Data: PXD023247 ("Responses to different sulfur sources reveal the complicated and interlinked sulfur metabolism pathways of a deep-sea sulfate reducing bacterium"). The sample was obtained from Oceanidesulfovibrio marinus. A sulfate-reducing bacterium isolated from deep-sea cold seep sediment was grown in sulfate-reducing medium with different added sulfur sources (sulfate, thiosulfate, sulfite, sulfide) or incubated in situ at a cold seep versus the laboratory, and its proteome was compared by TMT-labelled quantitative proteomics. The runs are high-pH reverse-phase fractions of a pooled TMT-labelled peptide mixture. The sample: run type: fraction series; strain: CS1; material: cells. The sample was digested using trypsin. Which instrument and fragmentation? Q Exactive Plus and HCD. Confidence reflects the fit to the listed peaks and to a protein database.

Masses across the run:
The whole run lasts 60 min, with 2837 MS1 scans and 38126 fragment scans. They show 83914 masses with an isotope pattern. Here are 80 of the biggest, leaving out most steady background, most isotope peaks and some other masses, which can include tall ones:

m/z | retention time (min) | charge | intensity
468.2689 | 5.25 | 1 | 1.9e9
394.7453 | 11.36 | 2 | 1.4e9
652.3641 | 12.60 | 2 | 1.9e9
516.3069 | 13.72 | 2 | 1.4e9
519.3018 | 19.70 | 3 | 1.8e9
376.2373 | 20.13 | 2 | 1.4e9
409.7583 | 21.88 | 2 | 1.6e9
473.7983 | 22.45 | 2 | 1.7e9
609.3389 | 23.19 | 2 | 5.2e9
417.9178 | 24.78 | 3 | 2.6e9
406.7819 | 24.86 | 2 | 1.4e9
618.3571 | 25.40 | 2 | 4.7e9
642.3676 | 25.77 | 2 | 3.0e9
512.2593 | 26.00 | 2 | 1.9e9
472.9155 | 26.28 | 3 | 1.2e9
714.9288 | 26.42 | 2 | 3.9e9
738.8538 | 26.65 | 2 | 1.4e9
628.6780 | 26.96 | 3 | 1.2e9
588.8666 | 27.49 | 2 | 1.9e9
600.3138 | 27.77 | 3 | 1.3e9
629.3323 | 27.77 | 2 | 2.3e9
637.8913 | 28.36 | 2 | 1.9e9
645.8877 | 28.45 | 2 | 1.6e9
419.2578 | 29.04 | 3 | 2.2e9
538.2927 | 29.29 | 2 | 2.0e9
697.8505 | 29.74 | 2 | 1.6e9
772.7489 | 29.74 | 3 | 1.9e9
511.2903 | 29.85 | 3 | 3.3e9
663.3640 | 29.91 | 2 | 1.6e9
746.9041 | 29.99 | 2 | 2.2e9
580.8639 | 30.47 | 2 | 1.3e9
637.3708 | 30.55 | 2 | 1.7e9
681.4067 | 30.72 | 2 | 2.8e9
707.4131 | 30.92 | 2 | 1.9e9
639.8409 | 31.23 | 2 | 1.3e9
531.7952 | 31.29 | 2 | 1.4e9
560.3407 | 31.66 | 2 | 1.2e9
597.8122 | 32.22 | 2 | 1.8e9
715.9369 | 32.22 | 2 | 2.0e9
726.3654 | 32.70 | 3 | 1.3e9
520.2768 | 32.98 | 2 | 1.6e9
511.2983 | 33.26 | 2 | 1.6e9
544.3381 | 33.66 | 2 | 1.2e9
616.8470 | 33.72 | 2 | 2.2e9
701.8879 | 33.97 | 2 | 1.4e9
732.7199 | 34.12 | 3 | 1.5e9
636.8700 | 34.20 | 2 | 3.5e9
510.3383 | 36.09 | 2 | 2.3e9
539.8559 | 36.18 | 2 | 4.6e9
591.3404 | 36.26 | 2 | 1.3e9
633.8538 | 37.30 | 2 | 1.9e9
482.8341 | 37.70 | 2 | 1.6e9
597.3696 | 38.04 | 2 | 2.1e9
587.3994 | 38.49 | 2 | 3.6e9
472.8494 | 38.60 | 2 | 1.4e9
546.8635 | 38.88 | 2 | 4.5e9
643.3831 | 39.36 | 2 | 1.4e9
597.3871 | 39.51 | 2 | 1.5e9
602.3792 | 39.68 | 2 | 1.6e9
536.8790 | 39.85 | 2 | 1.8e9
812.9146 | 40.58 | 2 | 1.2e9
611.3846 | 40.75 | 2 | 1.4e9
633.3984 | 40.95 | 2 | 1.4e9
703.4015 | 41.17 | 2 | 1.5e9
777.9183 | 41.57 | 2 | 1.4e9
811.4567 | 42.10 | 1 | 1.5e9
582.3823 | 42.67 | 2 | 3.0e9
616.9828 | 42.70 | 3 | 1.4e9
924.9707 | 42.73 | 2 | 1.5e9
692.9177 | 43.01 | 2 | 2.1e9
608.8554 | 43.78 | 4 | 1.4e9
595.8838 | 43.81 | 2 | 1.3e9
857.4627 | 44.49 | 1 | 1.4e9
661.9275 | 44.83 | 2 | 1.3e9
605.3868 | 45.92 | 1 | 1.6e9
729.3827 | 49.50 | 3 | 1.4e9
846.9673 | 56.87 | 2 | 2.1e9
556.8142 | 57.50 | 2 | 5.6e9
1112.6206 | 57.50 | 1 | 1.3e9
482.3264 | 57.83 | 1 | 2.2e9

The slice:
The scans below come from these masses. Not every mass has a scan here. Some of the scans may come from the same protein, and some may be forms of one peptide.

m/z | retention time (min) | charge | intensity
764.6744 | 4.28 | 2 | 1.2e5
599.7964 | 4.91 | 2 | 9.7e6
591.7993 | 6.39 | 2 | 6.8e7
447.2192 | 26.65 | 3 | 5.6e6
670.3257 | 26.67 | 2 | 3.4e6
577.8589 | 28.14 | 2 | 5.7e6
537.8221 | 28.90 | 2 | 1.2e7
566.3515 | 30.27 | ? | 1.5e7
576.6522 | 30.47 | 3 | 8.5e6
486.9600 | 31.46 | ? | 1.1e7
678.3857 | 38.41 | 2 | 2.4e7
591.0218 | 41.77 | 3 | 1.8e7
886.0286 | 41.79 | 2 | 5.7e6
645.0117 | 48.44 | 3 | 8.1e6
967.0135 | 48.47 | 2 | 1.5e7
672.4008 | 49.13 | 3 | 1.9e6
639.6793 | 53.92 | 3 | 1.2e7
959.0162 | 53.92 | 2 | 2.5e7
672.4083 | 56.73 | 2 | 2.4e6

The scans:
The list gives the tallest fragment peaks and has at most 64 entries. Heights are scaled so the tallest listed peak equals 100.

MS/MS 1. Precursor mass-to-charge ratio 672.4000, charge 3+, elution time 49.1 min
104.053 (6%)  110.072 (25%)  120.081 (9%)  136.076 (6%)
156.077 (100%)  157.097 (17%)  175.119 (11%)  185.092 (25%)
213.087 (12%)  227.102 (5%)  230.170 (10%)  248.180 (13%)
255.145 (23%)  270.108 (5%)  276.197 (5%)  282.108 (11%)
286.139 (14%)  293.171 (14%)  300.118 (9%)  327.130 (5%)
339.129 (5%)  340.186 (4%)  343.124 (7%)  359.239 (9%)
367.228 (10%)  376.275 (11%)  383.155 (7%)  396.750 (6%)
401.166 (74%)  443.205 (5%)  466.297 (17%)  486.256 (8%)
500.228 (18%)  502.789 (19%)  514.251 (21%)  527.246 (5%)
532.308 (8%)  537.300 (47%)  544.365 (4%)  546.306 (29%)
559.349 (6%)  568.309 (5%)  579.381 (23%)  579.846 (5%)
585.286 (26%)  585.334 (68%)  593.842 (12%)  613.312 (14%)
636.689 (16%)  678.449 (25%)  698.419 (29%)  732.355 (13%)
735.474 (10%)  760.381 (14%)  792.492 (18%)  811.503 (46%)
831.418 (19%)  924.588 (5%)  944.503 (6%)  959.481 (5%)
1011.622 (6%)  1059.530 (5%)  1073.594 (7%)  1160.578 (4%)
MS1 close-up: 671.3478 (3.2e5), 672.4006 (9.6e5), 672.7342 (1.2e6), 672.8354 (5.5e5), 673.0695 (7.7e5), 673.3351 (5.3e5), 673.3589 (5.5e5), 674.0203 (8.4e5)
Assignment: [TMT6plex]-HVLVGGPDSILIPELAR
Confidence: very high, 99%
Protein: GTPase HflX (hflX, A0ABX6NIN2)
Peaks accounted for: H immonium 110.07 | internal-VG 157.10 | y1 175.12 | internal-PD-28 185.09 | internal-PD 213.09 | internal-PE 227.10 | intact tag 230.17 | internal-GPD 270.11 | internal-PDS-18 282.11 | y5^2+ 293.17 | internal-PDS 300.12 | internal-GGPD 327.13 | internal-IPE 340.19 | y3 359.24 | b1 367.23 | b6^2+ 396.75 | b2 466.30 | b8^2+ 502.79 | b9-18^2+ 537.30 | b9^2+ 546.31 | y5-17 568.31 | b3 579.38 | y5 585.33 | b10-18^2+ 593.84 | b4 678.45 | y6 698.42 | b5 735.47 | b6 792.49 | y7 811.50 | y8 924.59 | y9 1011.62 | b9-18 1073.59

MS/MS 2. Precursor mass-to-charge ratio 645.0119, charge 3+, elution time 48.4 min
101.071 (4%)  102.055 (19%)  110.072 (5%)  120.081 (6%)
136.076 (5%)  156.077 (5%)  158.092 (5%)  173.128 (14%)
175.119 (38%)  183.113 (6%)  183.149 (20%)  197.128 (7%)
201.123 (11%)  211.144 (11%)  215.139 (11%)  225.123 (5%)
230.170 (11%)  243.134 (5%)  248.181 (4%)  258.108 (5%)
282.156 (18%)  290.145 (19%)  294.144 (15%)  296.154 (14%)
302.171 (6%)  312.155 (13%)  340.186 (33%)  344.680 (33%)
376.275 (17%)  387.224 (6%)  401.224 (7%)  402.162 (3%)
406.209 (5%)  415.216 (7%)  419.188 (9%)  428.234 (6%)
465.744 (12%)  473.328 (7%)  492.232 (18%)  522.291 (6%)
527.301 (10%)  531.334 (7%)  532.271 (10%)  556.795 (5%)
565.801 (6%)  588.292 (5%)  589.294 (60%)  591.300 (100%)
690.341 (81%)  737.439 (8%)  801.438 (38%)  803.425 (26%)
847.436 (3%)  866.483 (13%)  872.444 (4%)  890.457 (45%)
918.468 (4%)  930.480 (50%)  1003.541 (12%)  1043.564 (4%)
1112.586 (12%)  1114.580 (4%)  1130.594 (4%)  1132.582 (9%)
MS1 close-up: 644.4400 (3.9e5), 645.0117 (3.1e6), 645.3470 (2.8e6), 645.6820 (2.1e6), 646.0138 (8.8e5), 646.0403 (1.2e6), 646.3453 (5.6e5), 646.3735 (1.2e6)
Assignment: [TMT6plex]-M[Oxidation]DVPIEISITGIEDR
Confidence: very high, 99%
Protein: HPF/RaiA family ribosome-associated protein (DQK91_18340, A0A6P1ZBH0)
Peaks accounted for: E immonium 102.06 | y1-17 158.09 | internal-IS-28 173.13 | y1 175.12 | internal-IS-18 183.11 | internal-PI-28 183.15 | internal-VP 197.13 | internal-IS 201.12 | internal-PI 211.14 | internal-IT 215.14 | internal-IE-18 225.12 | intact tag 230.17 | internal-IE 243.13 | y2 290.15 | internal-SIT 302.17 | internal-DVP 312.16 | internal-PIE 340.19 | y3-17 402.16 | y3 419.19 | b2-64 428.23 | b2 492.23 | b3-64 527.30 | y4 532.27 | y5 589.29 | b3 591.30 | y6 690.34 | b5-64 737.44 | b5 801.44 | y7 803.43 | b6-64 866.48 | y8-18 872.44 | y8 890.46 | b6 930.48 | y9 1003.54 | b7 1043.56 | b8-18 1112.59 | y10-18 1114.58 | b8 1130.59 | y10 1132.58

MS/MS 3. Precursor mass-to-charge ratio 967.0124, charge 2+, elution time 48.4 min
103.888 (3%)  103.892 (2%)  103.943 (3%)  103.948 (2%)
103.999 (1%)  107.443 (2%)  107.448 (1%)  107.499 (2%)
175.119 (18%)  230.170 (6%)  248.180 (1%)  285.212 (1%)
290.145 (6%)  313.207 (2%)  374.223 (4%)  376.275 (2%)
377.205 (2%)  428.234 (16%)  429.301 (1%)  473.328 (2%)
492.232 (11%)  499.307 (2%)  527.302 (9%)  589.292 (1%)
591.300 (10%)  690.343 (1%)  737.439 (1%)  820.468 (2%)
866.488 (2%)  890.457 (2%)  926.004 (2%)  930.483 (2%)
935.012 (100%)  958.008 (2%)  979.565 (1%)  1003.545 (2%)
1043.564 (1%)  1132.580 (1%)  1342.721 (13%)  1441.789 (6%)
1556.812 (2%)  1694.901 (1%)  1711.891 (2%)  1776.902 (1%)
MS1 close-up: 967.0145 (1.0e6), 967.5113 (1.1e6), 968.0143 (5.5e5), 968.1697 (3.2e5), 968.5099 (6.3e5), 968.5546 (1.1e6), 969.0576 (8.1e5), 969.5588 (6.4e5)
The same neutral mass as scan 2, in a different charge state and at about the same time. Recurring here: scan 2's b7, y1, y2, y5, y6, y8, y9 and y10.
Assignment: [TMT6plex]-M[Oxidation]DVPIEISITGIEDR
Confidence: very high, 99%
Protein: HPF/RaiA family ribosome-associated protein (DQK91_18340, A0A6P1ZBH0)
Peaks accounted for: y1 175.12 | intact tag 230.17 | y2 290.15 | b1 377.21 | b2-64 428.23 | b2 492.23 | b3-64 527.30 | y5 589.29 | b3 591.30 | y6 690.34 | b5-64 737.44 | y8 890.46 | b6 930.48 | p-64^2+ 935.01 | p-18^2+ 958.01 | b7-64 979.57 | y9 1003.55 | b7 1043.56 | y10 1132.58 | y12 1342.72 | y13 1441.79 | y14 1556.81 | b14-64 1694.90

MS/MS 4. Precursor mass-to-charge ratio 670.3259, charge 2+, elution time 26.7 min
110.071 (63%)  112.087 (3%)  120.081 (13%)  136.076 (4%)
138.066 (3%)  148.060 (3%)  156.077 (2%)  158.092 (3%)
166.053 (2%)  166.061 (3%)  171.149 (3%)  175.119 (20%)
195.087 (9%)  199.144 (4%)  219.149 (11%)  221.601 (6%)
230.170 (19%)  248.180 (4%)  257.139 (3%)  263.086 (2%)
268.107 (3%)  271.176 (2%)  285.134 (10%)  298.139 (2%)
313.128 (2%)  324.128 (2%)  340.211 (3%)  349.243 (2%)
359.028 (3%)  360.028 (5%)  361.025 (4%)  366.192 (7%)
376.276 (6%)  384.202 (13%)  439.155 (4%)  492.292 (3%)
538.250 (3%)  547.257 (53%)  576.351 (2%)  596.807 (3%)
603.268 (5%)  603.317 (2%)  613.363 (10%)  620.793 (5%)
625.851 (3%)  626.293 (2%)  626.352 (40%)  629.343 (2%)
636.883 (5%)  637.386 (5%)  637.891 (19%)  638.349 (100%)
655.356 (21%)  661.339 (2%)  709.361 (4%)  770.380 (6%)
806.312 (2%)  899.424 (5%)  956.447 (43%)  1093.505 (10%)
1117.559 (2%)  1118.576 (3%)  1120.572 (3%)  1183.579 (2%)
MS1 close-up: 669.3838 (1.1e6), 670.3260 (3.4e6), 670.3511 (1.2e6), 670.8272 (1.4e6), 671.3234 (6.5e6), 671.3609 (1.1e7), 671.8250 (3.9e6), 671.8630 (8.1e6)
Assignment: VFHGEDYGFLR
Confidence: very high, 99%
Protein: HPF/RaiA family ribosome-associated protein (DQK91_18340, A0A6P1ZBH0)
Peaks accounted for: H immonium 110.07 | R-17 immonium 112.09 | F immonium 120.08 | Y immonium 136.08 | y1-17 158.09 | y1 175.12 | internal-HG 195.09 | a2 219.15 | internal-FH-28 257.14 | y2-17 271.18 | internal-FH 285.13 | internal-HGE 324.13 | b3-18 366.19 | b3 384.20 | internal-HGED 439.16 | y4 492.29 | y9-18^2+ 538.25 | y9^2+ 547.26 | y10^2+ 620.79 | y5 655.36 | y6 770.38 | y7 899.42 | y8 956.45 | y9 1093.51

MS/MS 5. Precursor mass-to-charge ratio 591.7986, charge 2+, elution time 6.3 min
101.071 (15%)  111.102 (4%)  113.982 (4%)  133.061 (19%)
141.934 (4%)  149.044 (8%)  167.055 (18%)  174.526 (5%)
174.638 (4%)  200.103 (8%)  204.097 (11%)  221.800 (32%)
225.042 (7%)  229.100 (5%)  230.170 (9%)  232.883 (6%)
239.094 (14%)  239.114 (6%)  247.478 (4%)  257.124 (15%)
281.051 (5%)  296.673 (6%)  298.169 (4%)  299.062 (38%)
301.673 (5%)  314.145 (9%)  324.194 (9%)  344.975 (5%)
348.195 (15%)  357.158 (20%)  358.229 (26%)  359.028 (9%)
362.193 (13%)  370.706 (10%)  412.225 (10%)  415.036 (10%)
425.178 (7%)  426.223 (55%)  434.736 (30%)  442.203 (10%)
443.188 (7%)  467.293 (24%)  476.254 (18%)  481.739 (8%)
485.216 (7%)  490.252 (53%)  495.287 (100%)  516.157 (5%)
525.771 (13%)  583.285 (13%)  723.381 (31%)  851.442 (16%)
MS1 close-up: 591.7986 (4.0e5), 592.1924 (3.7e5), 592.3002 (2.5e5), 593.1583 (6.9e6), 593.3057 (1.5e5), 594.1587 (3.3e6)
Assignment: [TMT6plex]-QHPMQQAN
Confidence: very high, 98%
Protein: HPF/RaiA family ribosome-associated protein (DQK91_18340, A0A6P1ZBH0)
Peaks accounted for: Q immonium 101.07 | y1 133.06 | internal-QA 200.10 | y2 204.10 | internal-PM 229.10 | intact tag 230.17 | internal-QQ 257.12 | y3-18 314.15 | internal-PMQ 357.16 | b1 358.23 | b4^2+ 362.19 | b5^2+ 426.22 | y4-18 442.20 | y4-17 443.19 | a2 467.29 | b6-17^2+ 481.74 | internal-PMQQ 485.22 | b6^2+ 490.25 | b2 495.29 | b7^2+ 525.77 | p-17^2+ 583.29 | b4 723.38 | b5 851.44

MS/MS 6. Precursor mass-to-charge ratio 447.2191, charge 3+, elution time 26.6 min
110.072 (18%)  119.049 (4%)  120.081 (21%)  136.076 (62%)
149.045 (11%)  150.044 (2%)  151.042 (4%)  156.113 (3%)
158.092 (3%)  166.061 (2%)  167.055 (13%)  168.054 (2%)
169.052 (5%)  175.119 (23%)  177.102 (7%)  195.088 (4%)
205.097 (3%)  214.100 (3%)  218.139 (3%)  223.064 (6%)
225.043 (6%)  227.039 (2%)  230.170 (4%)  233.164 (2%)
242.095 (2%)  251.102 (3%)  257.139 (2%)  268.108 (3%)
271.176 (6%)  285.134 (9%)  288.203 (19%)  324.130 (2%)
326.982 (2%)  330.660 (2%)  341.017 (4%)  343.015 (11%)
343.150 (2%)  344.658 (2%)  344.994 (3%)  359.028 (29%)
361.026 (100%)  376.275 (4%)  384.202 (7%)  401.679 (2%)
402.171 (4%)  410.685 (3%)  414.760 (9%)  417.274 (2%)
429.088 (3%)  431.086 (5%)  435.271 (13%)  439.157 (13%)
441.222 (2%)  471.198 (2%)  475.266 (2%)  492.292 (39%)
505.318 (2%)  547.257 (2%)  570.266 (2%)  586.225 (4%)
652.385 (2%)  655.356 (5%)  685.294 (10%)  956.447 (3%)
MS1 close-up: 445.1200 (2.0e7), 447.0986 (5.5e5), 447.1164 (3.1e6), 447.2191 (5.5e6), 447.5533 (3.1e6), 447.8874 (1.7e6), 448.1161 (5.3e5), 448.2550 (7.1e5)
Same neutral mass as scan 4, at another charge and at about the same time. Recurring here: scan 4's b3, y1, y4, y5, y8 and y9^2+.
Assignment: VFHGEDYGFLR
Confidence: very high, 99%
Protein: HPF/RaiA family ribosome-associated protein (DQK91_18340, A0A6P1ZBH0)
Peaks accounted for: H immonium 110.07 | F immonium 120.08 | Y immonium 136.08 | y1-17 158.09 | y1 175.12 | internal-GF-28 177.10 | internal-HG 195.09 | internal-GF 205.10 | y3^2+ 218.14 | internal-FH-28 257.14 | y2-17 271.18 | internal-FH 285.13 | y2 288.20 | internal-HGE 324.13 | b6^2+ 343.15 | b3 384.20 | y3 435.27 | internal-HGED 439.16 | b4 441.22 | internal-FHGE 471.20 | y4-17 475.27 | y4 492.29 | y9^2+ 547.26 | b5 570.27 | y5 655.36 | b6 685.29 | y8 956.45

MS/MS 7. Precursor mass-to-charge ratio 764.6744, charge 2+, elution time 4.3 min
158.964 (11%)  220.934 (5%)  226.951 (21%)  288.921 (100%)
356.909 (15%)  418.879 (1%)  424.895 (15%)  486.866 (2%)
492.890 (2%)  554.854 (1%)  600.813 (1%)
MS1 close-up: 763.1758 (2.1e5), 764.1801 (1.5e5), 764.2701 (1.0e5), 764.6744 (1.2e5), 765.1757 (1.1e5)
Assignment: none found

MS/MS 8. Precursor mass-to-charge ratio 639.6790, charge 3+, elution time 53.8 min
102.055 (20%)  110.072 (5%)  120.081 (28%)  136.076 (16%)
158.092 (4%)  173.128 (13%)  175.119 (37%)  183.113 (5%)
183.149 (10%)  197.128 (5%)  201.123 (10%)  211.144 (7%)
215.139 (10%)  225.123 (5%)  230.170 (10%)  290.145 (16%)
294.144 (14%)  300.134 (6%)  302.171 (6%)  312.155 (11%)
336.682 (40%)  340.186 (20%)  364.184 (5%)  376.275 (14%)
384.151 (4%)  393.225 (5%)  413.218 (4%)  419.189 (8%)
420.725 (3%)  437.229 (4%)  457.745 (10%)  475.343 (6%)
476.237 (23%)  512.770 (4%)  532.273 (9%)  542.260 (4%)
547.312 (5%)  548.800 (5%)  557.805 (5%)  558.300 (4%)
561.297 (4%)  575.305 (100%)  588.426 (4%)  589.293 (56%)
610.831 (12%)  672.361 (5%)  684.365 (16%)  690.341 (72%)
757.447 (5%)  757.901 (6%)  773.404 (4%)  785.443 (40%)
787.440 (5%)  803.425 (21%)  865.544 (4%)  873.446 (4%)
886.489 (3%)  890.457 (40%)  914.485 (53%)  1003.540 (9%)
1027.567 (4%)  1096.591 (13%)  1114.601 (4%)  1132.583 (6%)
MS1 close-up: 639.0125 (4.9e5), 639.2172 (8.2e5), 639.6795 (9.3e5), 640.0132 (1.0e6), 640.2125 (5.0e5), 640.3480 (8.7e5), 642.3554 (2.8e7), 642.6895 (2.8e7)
Against scan 3, this peptide measures about 16.00 Da lighter. The peaks in common include that scan's y1, y2, y5, y6, y8, y9 and y10. Moved by the same mass: scan 3's b2 to 476.24, b3 to 575.31, b6 to 914.49, b7 to 1027.57.
Assignment: [TMT6plex]-MDVPIEISITGIEDR
Confidence: very high, 99%
Protein: HPF/RaiA family ribosome-associated protein (DQK91_18340, A0A6P1ZBH0)
Peaks accounted for: E immonium 102.06 | y1-17 158.09 | internal-IS-28 173.13 | y1 175.12 | internal-IS-18 183.11 | internal-PI-28 183.15 | internal-VP 197.13 | internal-IS 201.12 | internal-PI 211.14 | internal-IT 215.14 | intact tag 230.17 | y2 290.15 | internal-SIT 302.17 | internal-DVP 312.16 | internal-PIE 340.19 | y3 419.19 | b2 476.24 | y4 532.27 | a3 547.31 | b3 575.31 | y5 589.29 | b4 672.36 | y6 690.34 | a5 757.45 | b5 785.44 | y7 803.43 | a6 886.49 | y8 890.46 | b6 914.49 | y9 1003.54 | b7 1027.57 | b8-18 1096.59 | b8 1114.60 | y10 1132.58

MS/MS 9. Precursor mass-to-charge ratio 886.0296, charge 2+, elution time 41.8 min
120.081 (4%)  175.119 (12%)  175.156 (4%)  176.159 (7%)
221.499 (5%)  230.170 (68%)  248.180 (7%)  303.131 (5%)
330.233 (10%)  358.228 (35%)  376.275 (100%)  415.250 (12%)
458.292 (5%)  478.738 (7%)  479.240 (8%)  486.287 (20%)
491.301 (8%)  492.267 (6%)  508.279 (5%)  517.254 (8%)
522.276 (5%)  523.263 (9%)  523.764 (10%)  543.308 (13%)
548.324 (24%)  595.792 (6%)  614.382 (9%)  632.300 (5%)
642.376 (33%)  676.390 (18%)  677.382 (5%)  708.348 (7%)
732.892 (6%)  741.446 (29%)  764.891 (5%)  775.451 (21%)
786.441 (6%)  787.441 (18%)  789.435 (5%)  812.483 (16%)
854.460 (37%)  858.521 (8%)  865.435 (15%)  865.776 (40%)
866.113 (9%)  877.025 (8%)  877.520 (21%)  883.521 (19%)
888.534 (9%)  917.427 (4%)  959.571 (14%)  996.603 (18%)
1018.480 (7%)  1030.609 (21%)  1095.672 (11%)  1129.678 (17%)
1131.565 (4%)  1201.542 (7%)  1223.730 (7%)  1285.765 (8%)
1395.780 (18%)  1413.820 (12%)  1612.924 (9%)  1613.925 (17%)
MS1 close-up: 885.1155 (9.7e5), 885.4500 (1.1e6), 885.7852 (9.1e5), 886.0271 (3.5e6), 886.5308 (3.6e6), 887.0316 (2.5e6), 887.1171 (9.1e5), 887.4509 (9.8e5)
Assignment: [TMT6plex]-QGAGVVAAIVQGDK[TMT6plex]
Confidence: very high, 99%
Protein: HPF/RaiA family ribosome-associated protein (DQK91_18340, A0A6P1ZBH0)
Peaks accounted for: intact tag 230.17 | a1 330.23 | b1 358.23 | y1 376.28 | b2 415.25 | a3 458.29 | b3 486.29 | y2 491.30 | b4 543.31 | y3 548.32 | a5 614.38 | b5 642.38 | b6 741.45 | y5 775.45 | b7 812.48 | p-18^2+ 877.03 | p-17^2+ 877.52 | b8 883.52 | y6 888.53 | y7 959.57 | b9 996.60 | y8 1030.61 | b10 1095.67 | y9 1129.68 | b11 1223.73 | y11 1285.77 | b13 1395.78 | y13 1413.82

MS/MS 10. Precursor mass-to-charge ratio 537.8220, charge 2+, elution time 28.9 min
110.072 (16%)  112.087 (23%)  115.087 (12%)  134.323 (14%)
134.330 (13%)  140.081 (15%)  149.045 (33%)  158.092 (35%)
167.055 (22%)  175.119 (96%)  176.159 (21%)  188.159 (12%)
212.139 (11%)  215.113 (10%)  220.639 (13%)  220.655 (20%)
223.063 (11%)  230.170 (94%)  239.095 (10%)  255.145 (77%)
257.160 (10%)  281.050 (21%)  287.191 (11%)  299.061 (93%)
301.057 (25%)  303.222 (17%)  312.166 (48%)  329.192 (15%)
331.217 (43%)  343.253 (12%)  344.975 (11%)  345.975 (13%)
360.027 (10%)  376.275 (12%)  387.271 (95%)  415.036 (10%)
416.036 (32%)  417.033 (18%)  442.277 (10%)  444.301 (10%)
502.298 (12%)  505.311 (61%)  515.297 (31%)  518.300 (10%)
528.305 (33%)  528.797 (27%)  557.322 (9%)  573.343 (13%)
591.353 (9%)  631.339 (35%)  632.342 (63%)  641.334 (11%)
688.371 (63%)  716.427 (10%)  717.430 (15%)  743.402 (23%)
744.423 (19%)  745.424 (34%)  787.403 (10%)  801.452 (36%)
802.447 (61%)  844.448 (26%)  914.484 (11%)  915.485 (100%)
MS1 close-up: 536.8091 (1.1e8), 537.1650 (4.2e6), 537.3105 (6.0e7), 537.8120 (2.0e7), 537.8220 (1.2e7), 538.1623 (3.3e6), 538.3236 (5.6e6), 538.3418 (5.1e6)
Assignment: [TMT6plex]-TIEN[Deamidated]LVR
Confidence: very high, 99%
Protein: HPF/RaiA family ribosome-associated protein (DQK91_18340, A0A6P1ZBH0)
Peaks accounted for: R-17 immonium 112.09 | y1-17 158.09 | y1 175.12 | intact tag 230.17 | y2-17 257.16 | a1 303.22 | b1 331.22 | y3 387.27 | b2 444.30 | y4 502.30 | b3 573.34 | y5 631.34 | b4 688.37 | y6 744.42 | b5 801.45

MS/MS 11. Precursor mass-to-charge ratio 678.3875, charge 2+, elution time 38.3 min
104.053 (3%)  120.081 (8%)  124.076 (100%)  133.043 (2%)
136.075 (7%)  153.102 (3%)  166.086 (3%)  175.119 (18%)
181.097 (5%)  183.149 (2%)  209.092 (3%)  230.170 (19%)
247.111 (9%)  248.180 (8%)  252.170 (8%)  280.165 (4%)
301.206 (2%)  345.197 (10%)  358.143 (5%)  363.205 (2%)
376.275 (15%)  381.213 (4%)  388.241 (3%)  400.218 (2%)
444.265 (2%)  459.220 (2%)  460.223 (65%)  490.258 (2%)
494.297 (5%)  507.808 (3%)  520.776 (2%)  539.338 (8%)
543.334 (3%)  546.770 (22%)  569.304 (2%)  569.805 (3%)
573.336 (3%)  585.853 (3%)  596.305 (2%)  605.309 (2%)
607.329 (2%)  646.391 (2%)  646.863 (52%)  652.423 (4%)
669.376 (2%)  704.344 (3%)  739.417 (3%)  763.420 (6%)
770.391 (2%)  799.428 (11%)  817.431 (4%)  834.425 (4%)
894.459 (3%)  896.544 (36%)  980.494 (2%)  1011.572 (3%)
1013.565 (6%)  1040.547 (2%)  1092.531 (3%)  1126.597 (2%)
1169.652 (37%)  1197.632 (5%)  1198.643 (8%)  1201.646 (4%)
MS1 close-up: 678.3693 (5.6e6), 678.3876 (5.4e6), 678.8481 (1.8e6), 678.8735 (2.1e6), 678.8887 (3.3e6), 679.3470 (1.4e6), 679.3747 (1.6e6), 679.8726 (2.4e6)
Assignment: [TMT6plex]-DDPFLYK[TMT6plex]
Confidence: very high, 98%
Protein: Glycosyltransferase (DQK91_03555, A0A6P1ZKB6)
Peaks accounted for: F immonium 120.08 | Y immonium 136.08 | intact tag 230.17 | b1 345.20 | y1 376.28 | b2 460.22 | y2 539.34 | y3 652.42 | p-18^2+ 669.38 | b4 704.34 | b5 817.43 | y5 896.54 | b6 980.49 | y6 1011.57

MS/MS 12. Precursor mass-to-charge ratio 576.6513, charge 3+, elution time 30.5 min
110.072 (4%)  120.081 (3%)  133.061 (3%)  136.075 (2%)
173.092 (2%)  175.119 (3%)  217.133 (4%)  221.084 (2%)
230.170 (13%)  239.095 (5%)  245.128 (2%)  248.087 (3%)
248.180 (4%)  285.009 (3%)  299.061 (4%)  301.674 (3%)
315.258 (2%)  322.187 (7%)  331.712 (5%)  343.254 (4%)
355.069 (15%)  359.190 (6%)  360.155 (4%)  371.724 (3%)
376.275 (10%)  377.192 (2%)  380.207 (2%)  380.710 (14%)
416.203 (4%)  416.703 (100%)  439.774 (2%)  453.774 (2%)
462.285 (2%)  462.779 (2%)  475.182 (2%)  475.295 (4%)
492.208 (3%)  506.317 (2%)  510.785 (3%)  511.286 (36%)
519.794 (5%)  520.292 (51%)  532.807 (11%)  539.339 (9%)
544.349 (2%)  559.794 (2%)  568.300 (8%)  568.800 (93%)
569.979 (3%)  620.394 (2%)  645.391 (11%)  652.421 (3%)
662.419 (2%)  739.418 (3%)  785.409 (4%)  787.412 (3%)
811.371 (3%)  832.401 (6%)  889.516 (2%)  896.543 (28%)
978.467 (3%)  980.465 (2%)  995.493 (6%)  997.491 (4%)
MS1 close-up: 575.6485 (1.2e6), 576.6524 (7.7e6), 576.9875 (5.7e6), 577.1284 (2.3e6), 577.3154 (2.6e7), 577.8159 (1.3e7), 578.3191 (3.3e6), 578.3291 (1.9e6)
Relative to scan 11, the neutral mass is about 372.17 Da heavier. Shared peaks include scan 11's y1, y2, y3 and y5. Shifted by that mass: that scan's b2 to 832.40 (b5 here).
Assignment: [TMT6plex]-SERDDPFLYK[TMT6plex]
Confidence: very high, 99%
Protein: Glycosyltransferase (DQK91_03555, A0A6P1ZKB6)
Peaks accounted for: F immonium 120.08 | Y immonium 136.08 | intact tag 230.17 | b3^2+ 301.67 | b4^2+ 359.19 | internal-DPF 360.16 | y1 376.28 | b5^2+ 416.70 | internal-DDPF 475.18 | y2 539.34 | y3 652.42 | b5 832.40 | y5 896.54

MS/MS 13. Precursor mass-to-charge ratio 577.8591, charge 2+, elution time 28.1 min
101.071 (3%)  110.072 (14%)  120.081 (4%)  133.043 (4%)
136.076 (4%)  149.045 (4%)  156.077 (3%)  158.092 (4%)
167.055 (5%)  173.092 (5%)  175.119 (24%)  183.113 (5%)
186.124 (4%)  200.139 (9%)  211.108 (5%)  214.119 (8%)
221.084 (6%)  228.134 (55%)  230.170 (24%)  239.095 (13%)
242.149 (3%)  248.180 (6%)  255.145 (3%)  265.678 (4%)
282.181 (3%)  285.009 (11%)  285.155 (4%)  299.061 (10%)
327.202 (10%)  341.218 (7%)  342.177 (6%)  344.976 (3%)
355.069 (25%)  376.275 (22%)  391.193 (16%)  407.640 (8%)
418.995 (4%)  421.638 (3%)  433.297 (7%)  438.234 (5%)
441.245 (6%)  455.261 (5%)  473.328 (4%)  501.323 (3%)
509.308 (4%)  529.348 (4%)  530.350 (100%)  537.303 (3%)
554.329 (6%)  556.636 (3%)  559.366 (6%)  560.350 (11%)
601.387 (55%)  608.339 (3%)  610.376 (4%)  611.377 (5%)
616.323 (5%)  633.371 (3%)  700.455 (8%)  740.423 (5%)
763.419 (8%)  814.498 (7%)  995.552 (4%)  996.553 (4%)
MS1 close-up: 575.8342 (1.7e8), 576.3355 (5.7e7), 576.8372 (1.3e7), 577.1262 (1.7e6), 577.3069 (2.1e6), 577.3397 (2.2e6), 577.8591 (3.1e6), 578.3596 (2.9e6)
Assignment: LNLNVAPGK[TMT6plex]
Confidence: very high, 99%
Protein: HPF/RaiA family ribosome-associated protein (DQK91_18340, A0A6P1ZBH0)
Peaks accounted for: internal-NV-28 186.12 | a2 200.14 | b2-17 211.11 | internal-NV 214.12 | b2 228.13 | intact tag 230.17 | internal-NVA 285.16 | internal-LNV 327.20 | b3 341.22 | internal-NLN 342.18 | y1 376.28 | y2 433.30 | b4-17 438.23 | internal-NLNV 441.25 | b4 455.26 | y3 530.35 | b5-17 537.30 | b5 554.33 | y4 601.39 | b6-17 608.34 | y5 700.46 | y6 814.50

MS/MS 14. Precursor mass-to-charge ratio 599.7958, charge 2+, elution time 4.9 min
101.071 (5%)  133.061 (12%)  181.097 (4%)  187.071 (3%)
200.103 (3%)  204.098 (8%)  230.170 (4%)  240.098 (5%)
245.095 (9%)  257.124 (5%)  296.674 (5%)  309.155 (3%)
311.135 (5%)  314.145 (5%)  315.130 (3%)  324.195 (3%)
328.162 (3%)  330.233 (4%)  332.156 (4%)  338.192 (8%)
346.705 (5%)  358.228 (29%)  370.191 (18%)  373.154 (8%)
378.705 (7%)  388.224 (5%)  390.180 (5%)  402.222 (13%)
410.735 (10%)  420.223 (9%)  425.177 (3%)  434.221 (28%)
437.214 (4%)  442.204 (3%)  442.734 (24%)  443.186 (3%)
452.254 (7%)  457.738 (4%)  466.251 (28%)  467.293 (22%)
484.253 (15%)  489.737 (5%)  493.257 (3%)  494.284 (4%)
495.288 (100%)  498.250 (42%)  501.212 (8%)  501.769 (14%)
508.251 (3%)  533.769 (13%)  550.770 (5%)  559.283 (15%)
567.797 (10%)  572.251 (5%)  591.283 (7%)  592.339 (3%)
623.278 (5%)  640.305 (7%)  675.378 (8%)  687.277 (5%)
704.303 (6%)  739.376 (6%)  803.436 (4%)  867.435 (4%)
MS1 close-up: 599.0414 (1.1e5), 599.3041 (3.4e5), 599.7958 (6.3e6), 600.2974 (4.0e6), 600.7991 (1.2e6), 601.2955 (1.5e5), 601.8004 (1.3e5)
Relative to scan 5, this peptide measures about 15.99 Da heavier. Recurring here: that scan's b1, b2, y1 and y2. Shifted by that mass, divided by the ion's charge: that scan's b4 to 739.38, b4^2+ to 370.19, b5 to 867.44, b5^2+ to 434.22, b6^2+ to 498.25.
Assignment: [TMT6plex]-QHPM[Oxidation]QQAN
Confidence: very high, 99%
Protein: HPF/RaiA family ribosome-associated protein (DQK91_18340, A0A6P1ZBH0)
Peaks accounted for: Q immonium 101.07 | y1 133.06 | y2-17 187.07 | internal-QA 200.10 | y2 204.10 | intact tag 230.17 | internal-PM[Oxidation] 245.10 | internal-QQ 257.12 | y3-18 314.15 | y3-17 315.13 | internal-QQA 328.16 | a1 330.23 | y3 332.16 | b1 358.23 | b4^2+ 370.19 | internal-PM[Oxidation]Q 373.15 | b5^2+ 434.22 | y4-18 442.20 | y4-17 443.19 | a2 467.29 | b6-17^2+ 489.74 | b2 495.29 | b6^2+ 498.25 | internal-PM[Oxidation]QQ 501.21 | b7^2+ 533.77 | p-64^2+ 567.80 | internal-PM[Oxidation]QQA 572.25 | p-17^2+ 591.28 | b3 592.34 | y6-64 640.31 | b4-64 675.38 | y6-17 687.28 | y6 704.30 | b4 739.38 | b5-64 803.44 | b5 867.44

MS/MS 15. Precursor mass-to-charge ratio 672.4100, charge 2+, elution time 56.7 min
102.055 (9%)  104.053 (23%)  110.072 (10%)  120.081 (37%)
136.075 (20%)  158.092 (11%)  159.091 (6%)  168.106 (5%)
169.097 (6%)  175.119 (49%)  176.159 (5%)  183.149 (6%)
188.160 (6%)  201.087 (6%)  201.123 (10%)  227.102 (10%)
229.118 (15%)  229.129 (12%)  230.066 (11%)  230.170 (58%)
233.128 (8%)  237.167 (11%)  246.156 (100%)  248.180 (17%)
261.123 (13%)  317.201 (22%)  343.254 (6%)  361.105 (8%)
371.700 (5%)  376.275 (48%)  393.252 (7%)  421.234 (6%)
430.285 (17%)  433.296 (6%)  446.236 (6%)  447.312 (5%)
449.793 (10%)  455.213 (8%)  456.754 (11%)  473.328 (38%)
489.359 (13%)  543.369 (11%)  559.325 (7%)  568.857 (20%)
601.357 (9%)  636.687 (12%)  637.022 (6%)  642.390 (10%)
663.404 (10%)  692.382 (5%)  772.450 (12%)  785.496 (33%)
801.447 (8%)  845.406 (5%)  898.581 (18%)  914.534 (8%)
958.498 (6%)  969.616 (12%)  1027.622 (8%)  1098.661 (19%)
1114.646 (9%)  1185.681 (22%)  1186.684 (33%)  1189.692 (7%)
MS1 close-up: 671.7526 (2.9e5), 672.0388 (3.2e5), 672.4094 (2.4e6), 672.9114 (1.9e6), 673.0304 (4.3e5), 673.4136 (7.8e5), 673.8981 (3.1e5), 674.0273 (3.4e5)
Assignment: [TMT6plex]-SLLELIAEAR
Confidence: very high, 99%
Protein: B12-binding domain-containing radical SAM protein (DQK91_18375, A0A6P1ZD25)
Peaks accounted for: E immonium 102.06 | y1-17 158.09 | y1 175.12 | y2-17 229.13 | intact tag 230.17 | y2 246.16 | b1 317.20 | b2 430.29 | y4 446.24 | b3 543.37 | y5 559.33 | p-18^2+ 663.40 | b5 785.50 | y7 801.45 | b6 898.58 | y8 914.53 | b7 969.62 | y9 1027.62 | b8 1098.66

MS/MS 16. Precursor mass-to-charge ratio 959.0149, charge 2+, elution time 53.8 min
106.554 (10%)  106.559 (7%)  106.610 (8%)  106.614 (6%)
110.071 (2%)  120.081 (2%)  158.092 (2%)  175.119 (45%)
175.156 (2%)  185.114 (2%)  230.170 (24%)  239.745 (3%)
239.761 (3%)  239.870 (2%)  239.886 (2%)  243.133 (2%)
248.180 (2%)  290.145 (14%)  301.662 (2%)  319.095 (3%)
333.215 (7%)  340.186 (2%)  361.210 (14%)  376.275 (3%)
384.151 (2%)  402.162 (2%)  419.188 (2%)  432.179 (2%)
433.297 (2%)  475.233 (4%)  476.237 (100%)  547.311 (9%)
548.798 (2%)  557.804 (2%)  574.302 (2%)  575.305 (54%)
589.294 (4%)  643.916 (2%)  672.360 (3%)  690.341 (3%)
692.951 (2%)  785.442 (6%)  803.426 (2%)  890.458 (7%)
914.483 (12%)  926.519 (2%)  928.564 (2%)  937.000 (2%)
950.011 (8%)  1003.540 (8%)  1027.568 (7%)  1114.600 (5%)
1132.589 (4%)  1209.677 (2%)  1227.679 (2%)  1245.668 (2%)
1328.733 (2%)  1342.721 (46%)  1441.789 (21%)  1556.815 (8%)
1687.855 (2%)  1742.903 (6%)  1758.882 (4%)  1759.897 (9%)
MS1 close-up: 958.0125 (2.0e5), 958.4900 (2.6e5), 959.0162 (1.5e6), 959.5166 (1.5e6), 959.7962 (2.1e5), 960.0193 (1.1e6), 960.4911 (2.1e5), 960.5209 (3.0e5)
Same neutral mass as scan 8, at another charge and at about the same time. Shared peaks include that scan's y2, y3, y5, y6, y7, y8, y9 and y10.
Assignment: [TMT6plex]-MDVPIEISITGIEDR
Confidence: very high, 99%
Protein: HPF/RaiA family ribosome-associated protein (DQK91_18340, A0A6P1ZBH0)
Peaks accounted for: y1-17 158.09 | y1 175.12 | intact tag 230.17 | internal-IE 243.13 | y2 290.15 | a1 333.22 | internal-PIE 340.19 | b1 361.21 | y3-17 402.16 | y3 419.19 | b2 476.24 | a3 547.31 | b3 575.31 | y5 589.29 | b4 672.36 | y6 690.34 | b5 785.44 | y7 803.43 | y8 890.46 | b6 914.48 | p-18^2+ 950.01 | y9 1003.54 | b7 1027.57 | b8 1114.60 | y10 1132.59 | b9-18 1209.68 | b9 1227.68 | y11 1245.67 | b10 1328.73 | y12 1342.72 | y13 1441.79 | y14 1556.82 | b14 1742.90

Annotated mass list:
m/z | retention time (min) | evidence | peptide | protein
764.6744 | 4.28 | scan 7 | not assigned | -
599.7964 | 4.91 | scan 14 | [TMT6plex]-QHPM[Oxidation]QQAN | HPF/RaiA family ribosome-associated protein (A0A6P1ZBH0)
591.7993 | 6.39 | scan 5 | [TMT6plex]-QHPMQQAN | HPF/RaiA family ribosome-associated protein (A0A6P1ZBH0)
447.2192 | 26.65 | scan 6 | VFHGEDYGFLR | HPF/RaiA family ribosome-associated protein (A0A6P1ZBH0)
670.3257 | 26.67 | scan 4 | VFHGEDYGFLR | HPF/RaiA family ribosome-associated protein (A0A6P1ZBH0)
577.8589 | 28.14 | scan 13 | LNLNVAPGK[TMT6plex] | HPF/RaiA family ribosome-associated protein (A0A6P1ZBH0)
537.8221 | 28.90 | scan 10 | [TMT6plex]-TIEN[Deamidated]LVR | HPF/RaiA family ribosome-associated protein (A0A6P1ZBH0)
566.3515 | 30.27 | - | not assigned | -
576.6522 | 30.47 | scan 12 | [TMT6plex]-SERDDPFLYK[TMT6plex] | Glycosyltransferase (A0A6P1ZKB6)
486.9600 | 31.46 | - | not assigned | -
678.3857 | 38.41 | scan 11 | [TMT6plex]-DDPFLYK[TMT6plex] | Glycosyltransferase (A0A6P1ZKB6)
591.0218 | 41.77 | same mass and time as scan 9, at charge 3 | [TMT6plex]-QGAGVVAAIVQGDK[TMT6plex] | HPF/RaiA family ribosome-associated protein (A0A6P1ZBH0)
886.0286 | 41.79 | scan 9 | [TMT6plex]-QGAGVVAAIVQGDK[TMT6plex] | HPF/RaiA family ribosome-associated protein (A0A6P1ZBH0)
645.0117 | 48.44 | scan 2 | [TMT6plex]-M[Oxidation]DVPIEISITGIEDR | HPF/RaiA family ribosome-associated protein (A0A6P1ZBH0)
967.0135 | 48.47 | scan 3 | [TMT6plex]-M[Oxidation]DVPIEISITGIEDR | HPF/RaiA family ribosome-associated protein (A0A6P1ZBH0)
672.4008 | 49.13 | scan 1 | [TMT6plex]-HVLVGGPDSILIPELAR | hflX
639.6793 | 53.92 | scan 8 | [TMT6plex]-MDVPIEISITGIEDR | HPF/RaiA family ribosome-associated protein (A0A6P1ZBH0)
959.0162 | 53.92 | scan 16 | [TMT6plex]-MDVPIEISITGIEDR | HPF/RaiA family ribosome-associated protein (A0A6P1ZBH0)
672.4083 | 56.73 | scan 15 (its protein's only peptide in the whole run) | [TMT6plex]-SLLELIAEAR | B12-binding domain-containing radical SAM protein (A0A6P1ZD25) (rests on one peptide)

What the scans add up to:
- Scans 2, 3, 4, 5, 6, 8, 9, 10, 13, 14 and 16: 6 peptides of HPF/RaiA family ribosome-associated protein (DQK91_18340, A0A6P1ZBH0). These scans cover residues 1-15, 18-24, 61-69, 114-121, 127-137 and 161-174 of its 189 residues.
- Scans 11 and 12: 2 peptides of Glycosyltransferase (DQK91_03555, A0A6P1ZKB6). These scans cover residues 129-138 of its 325 residues.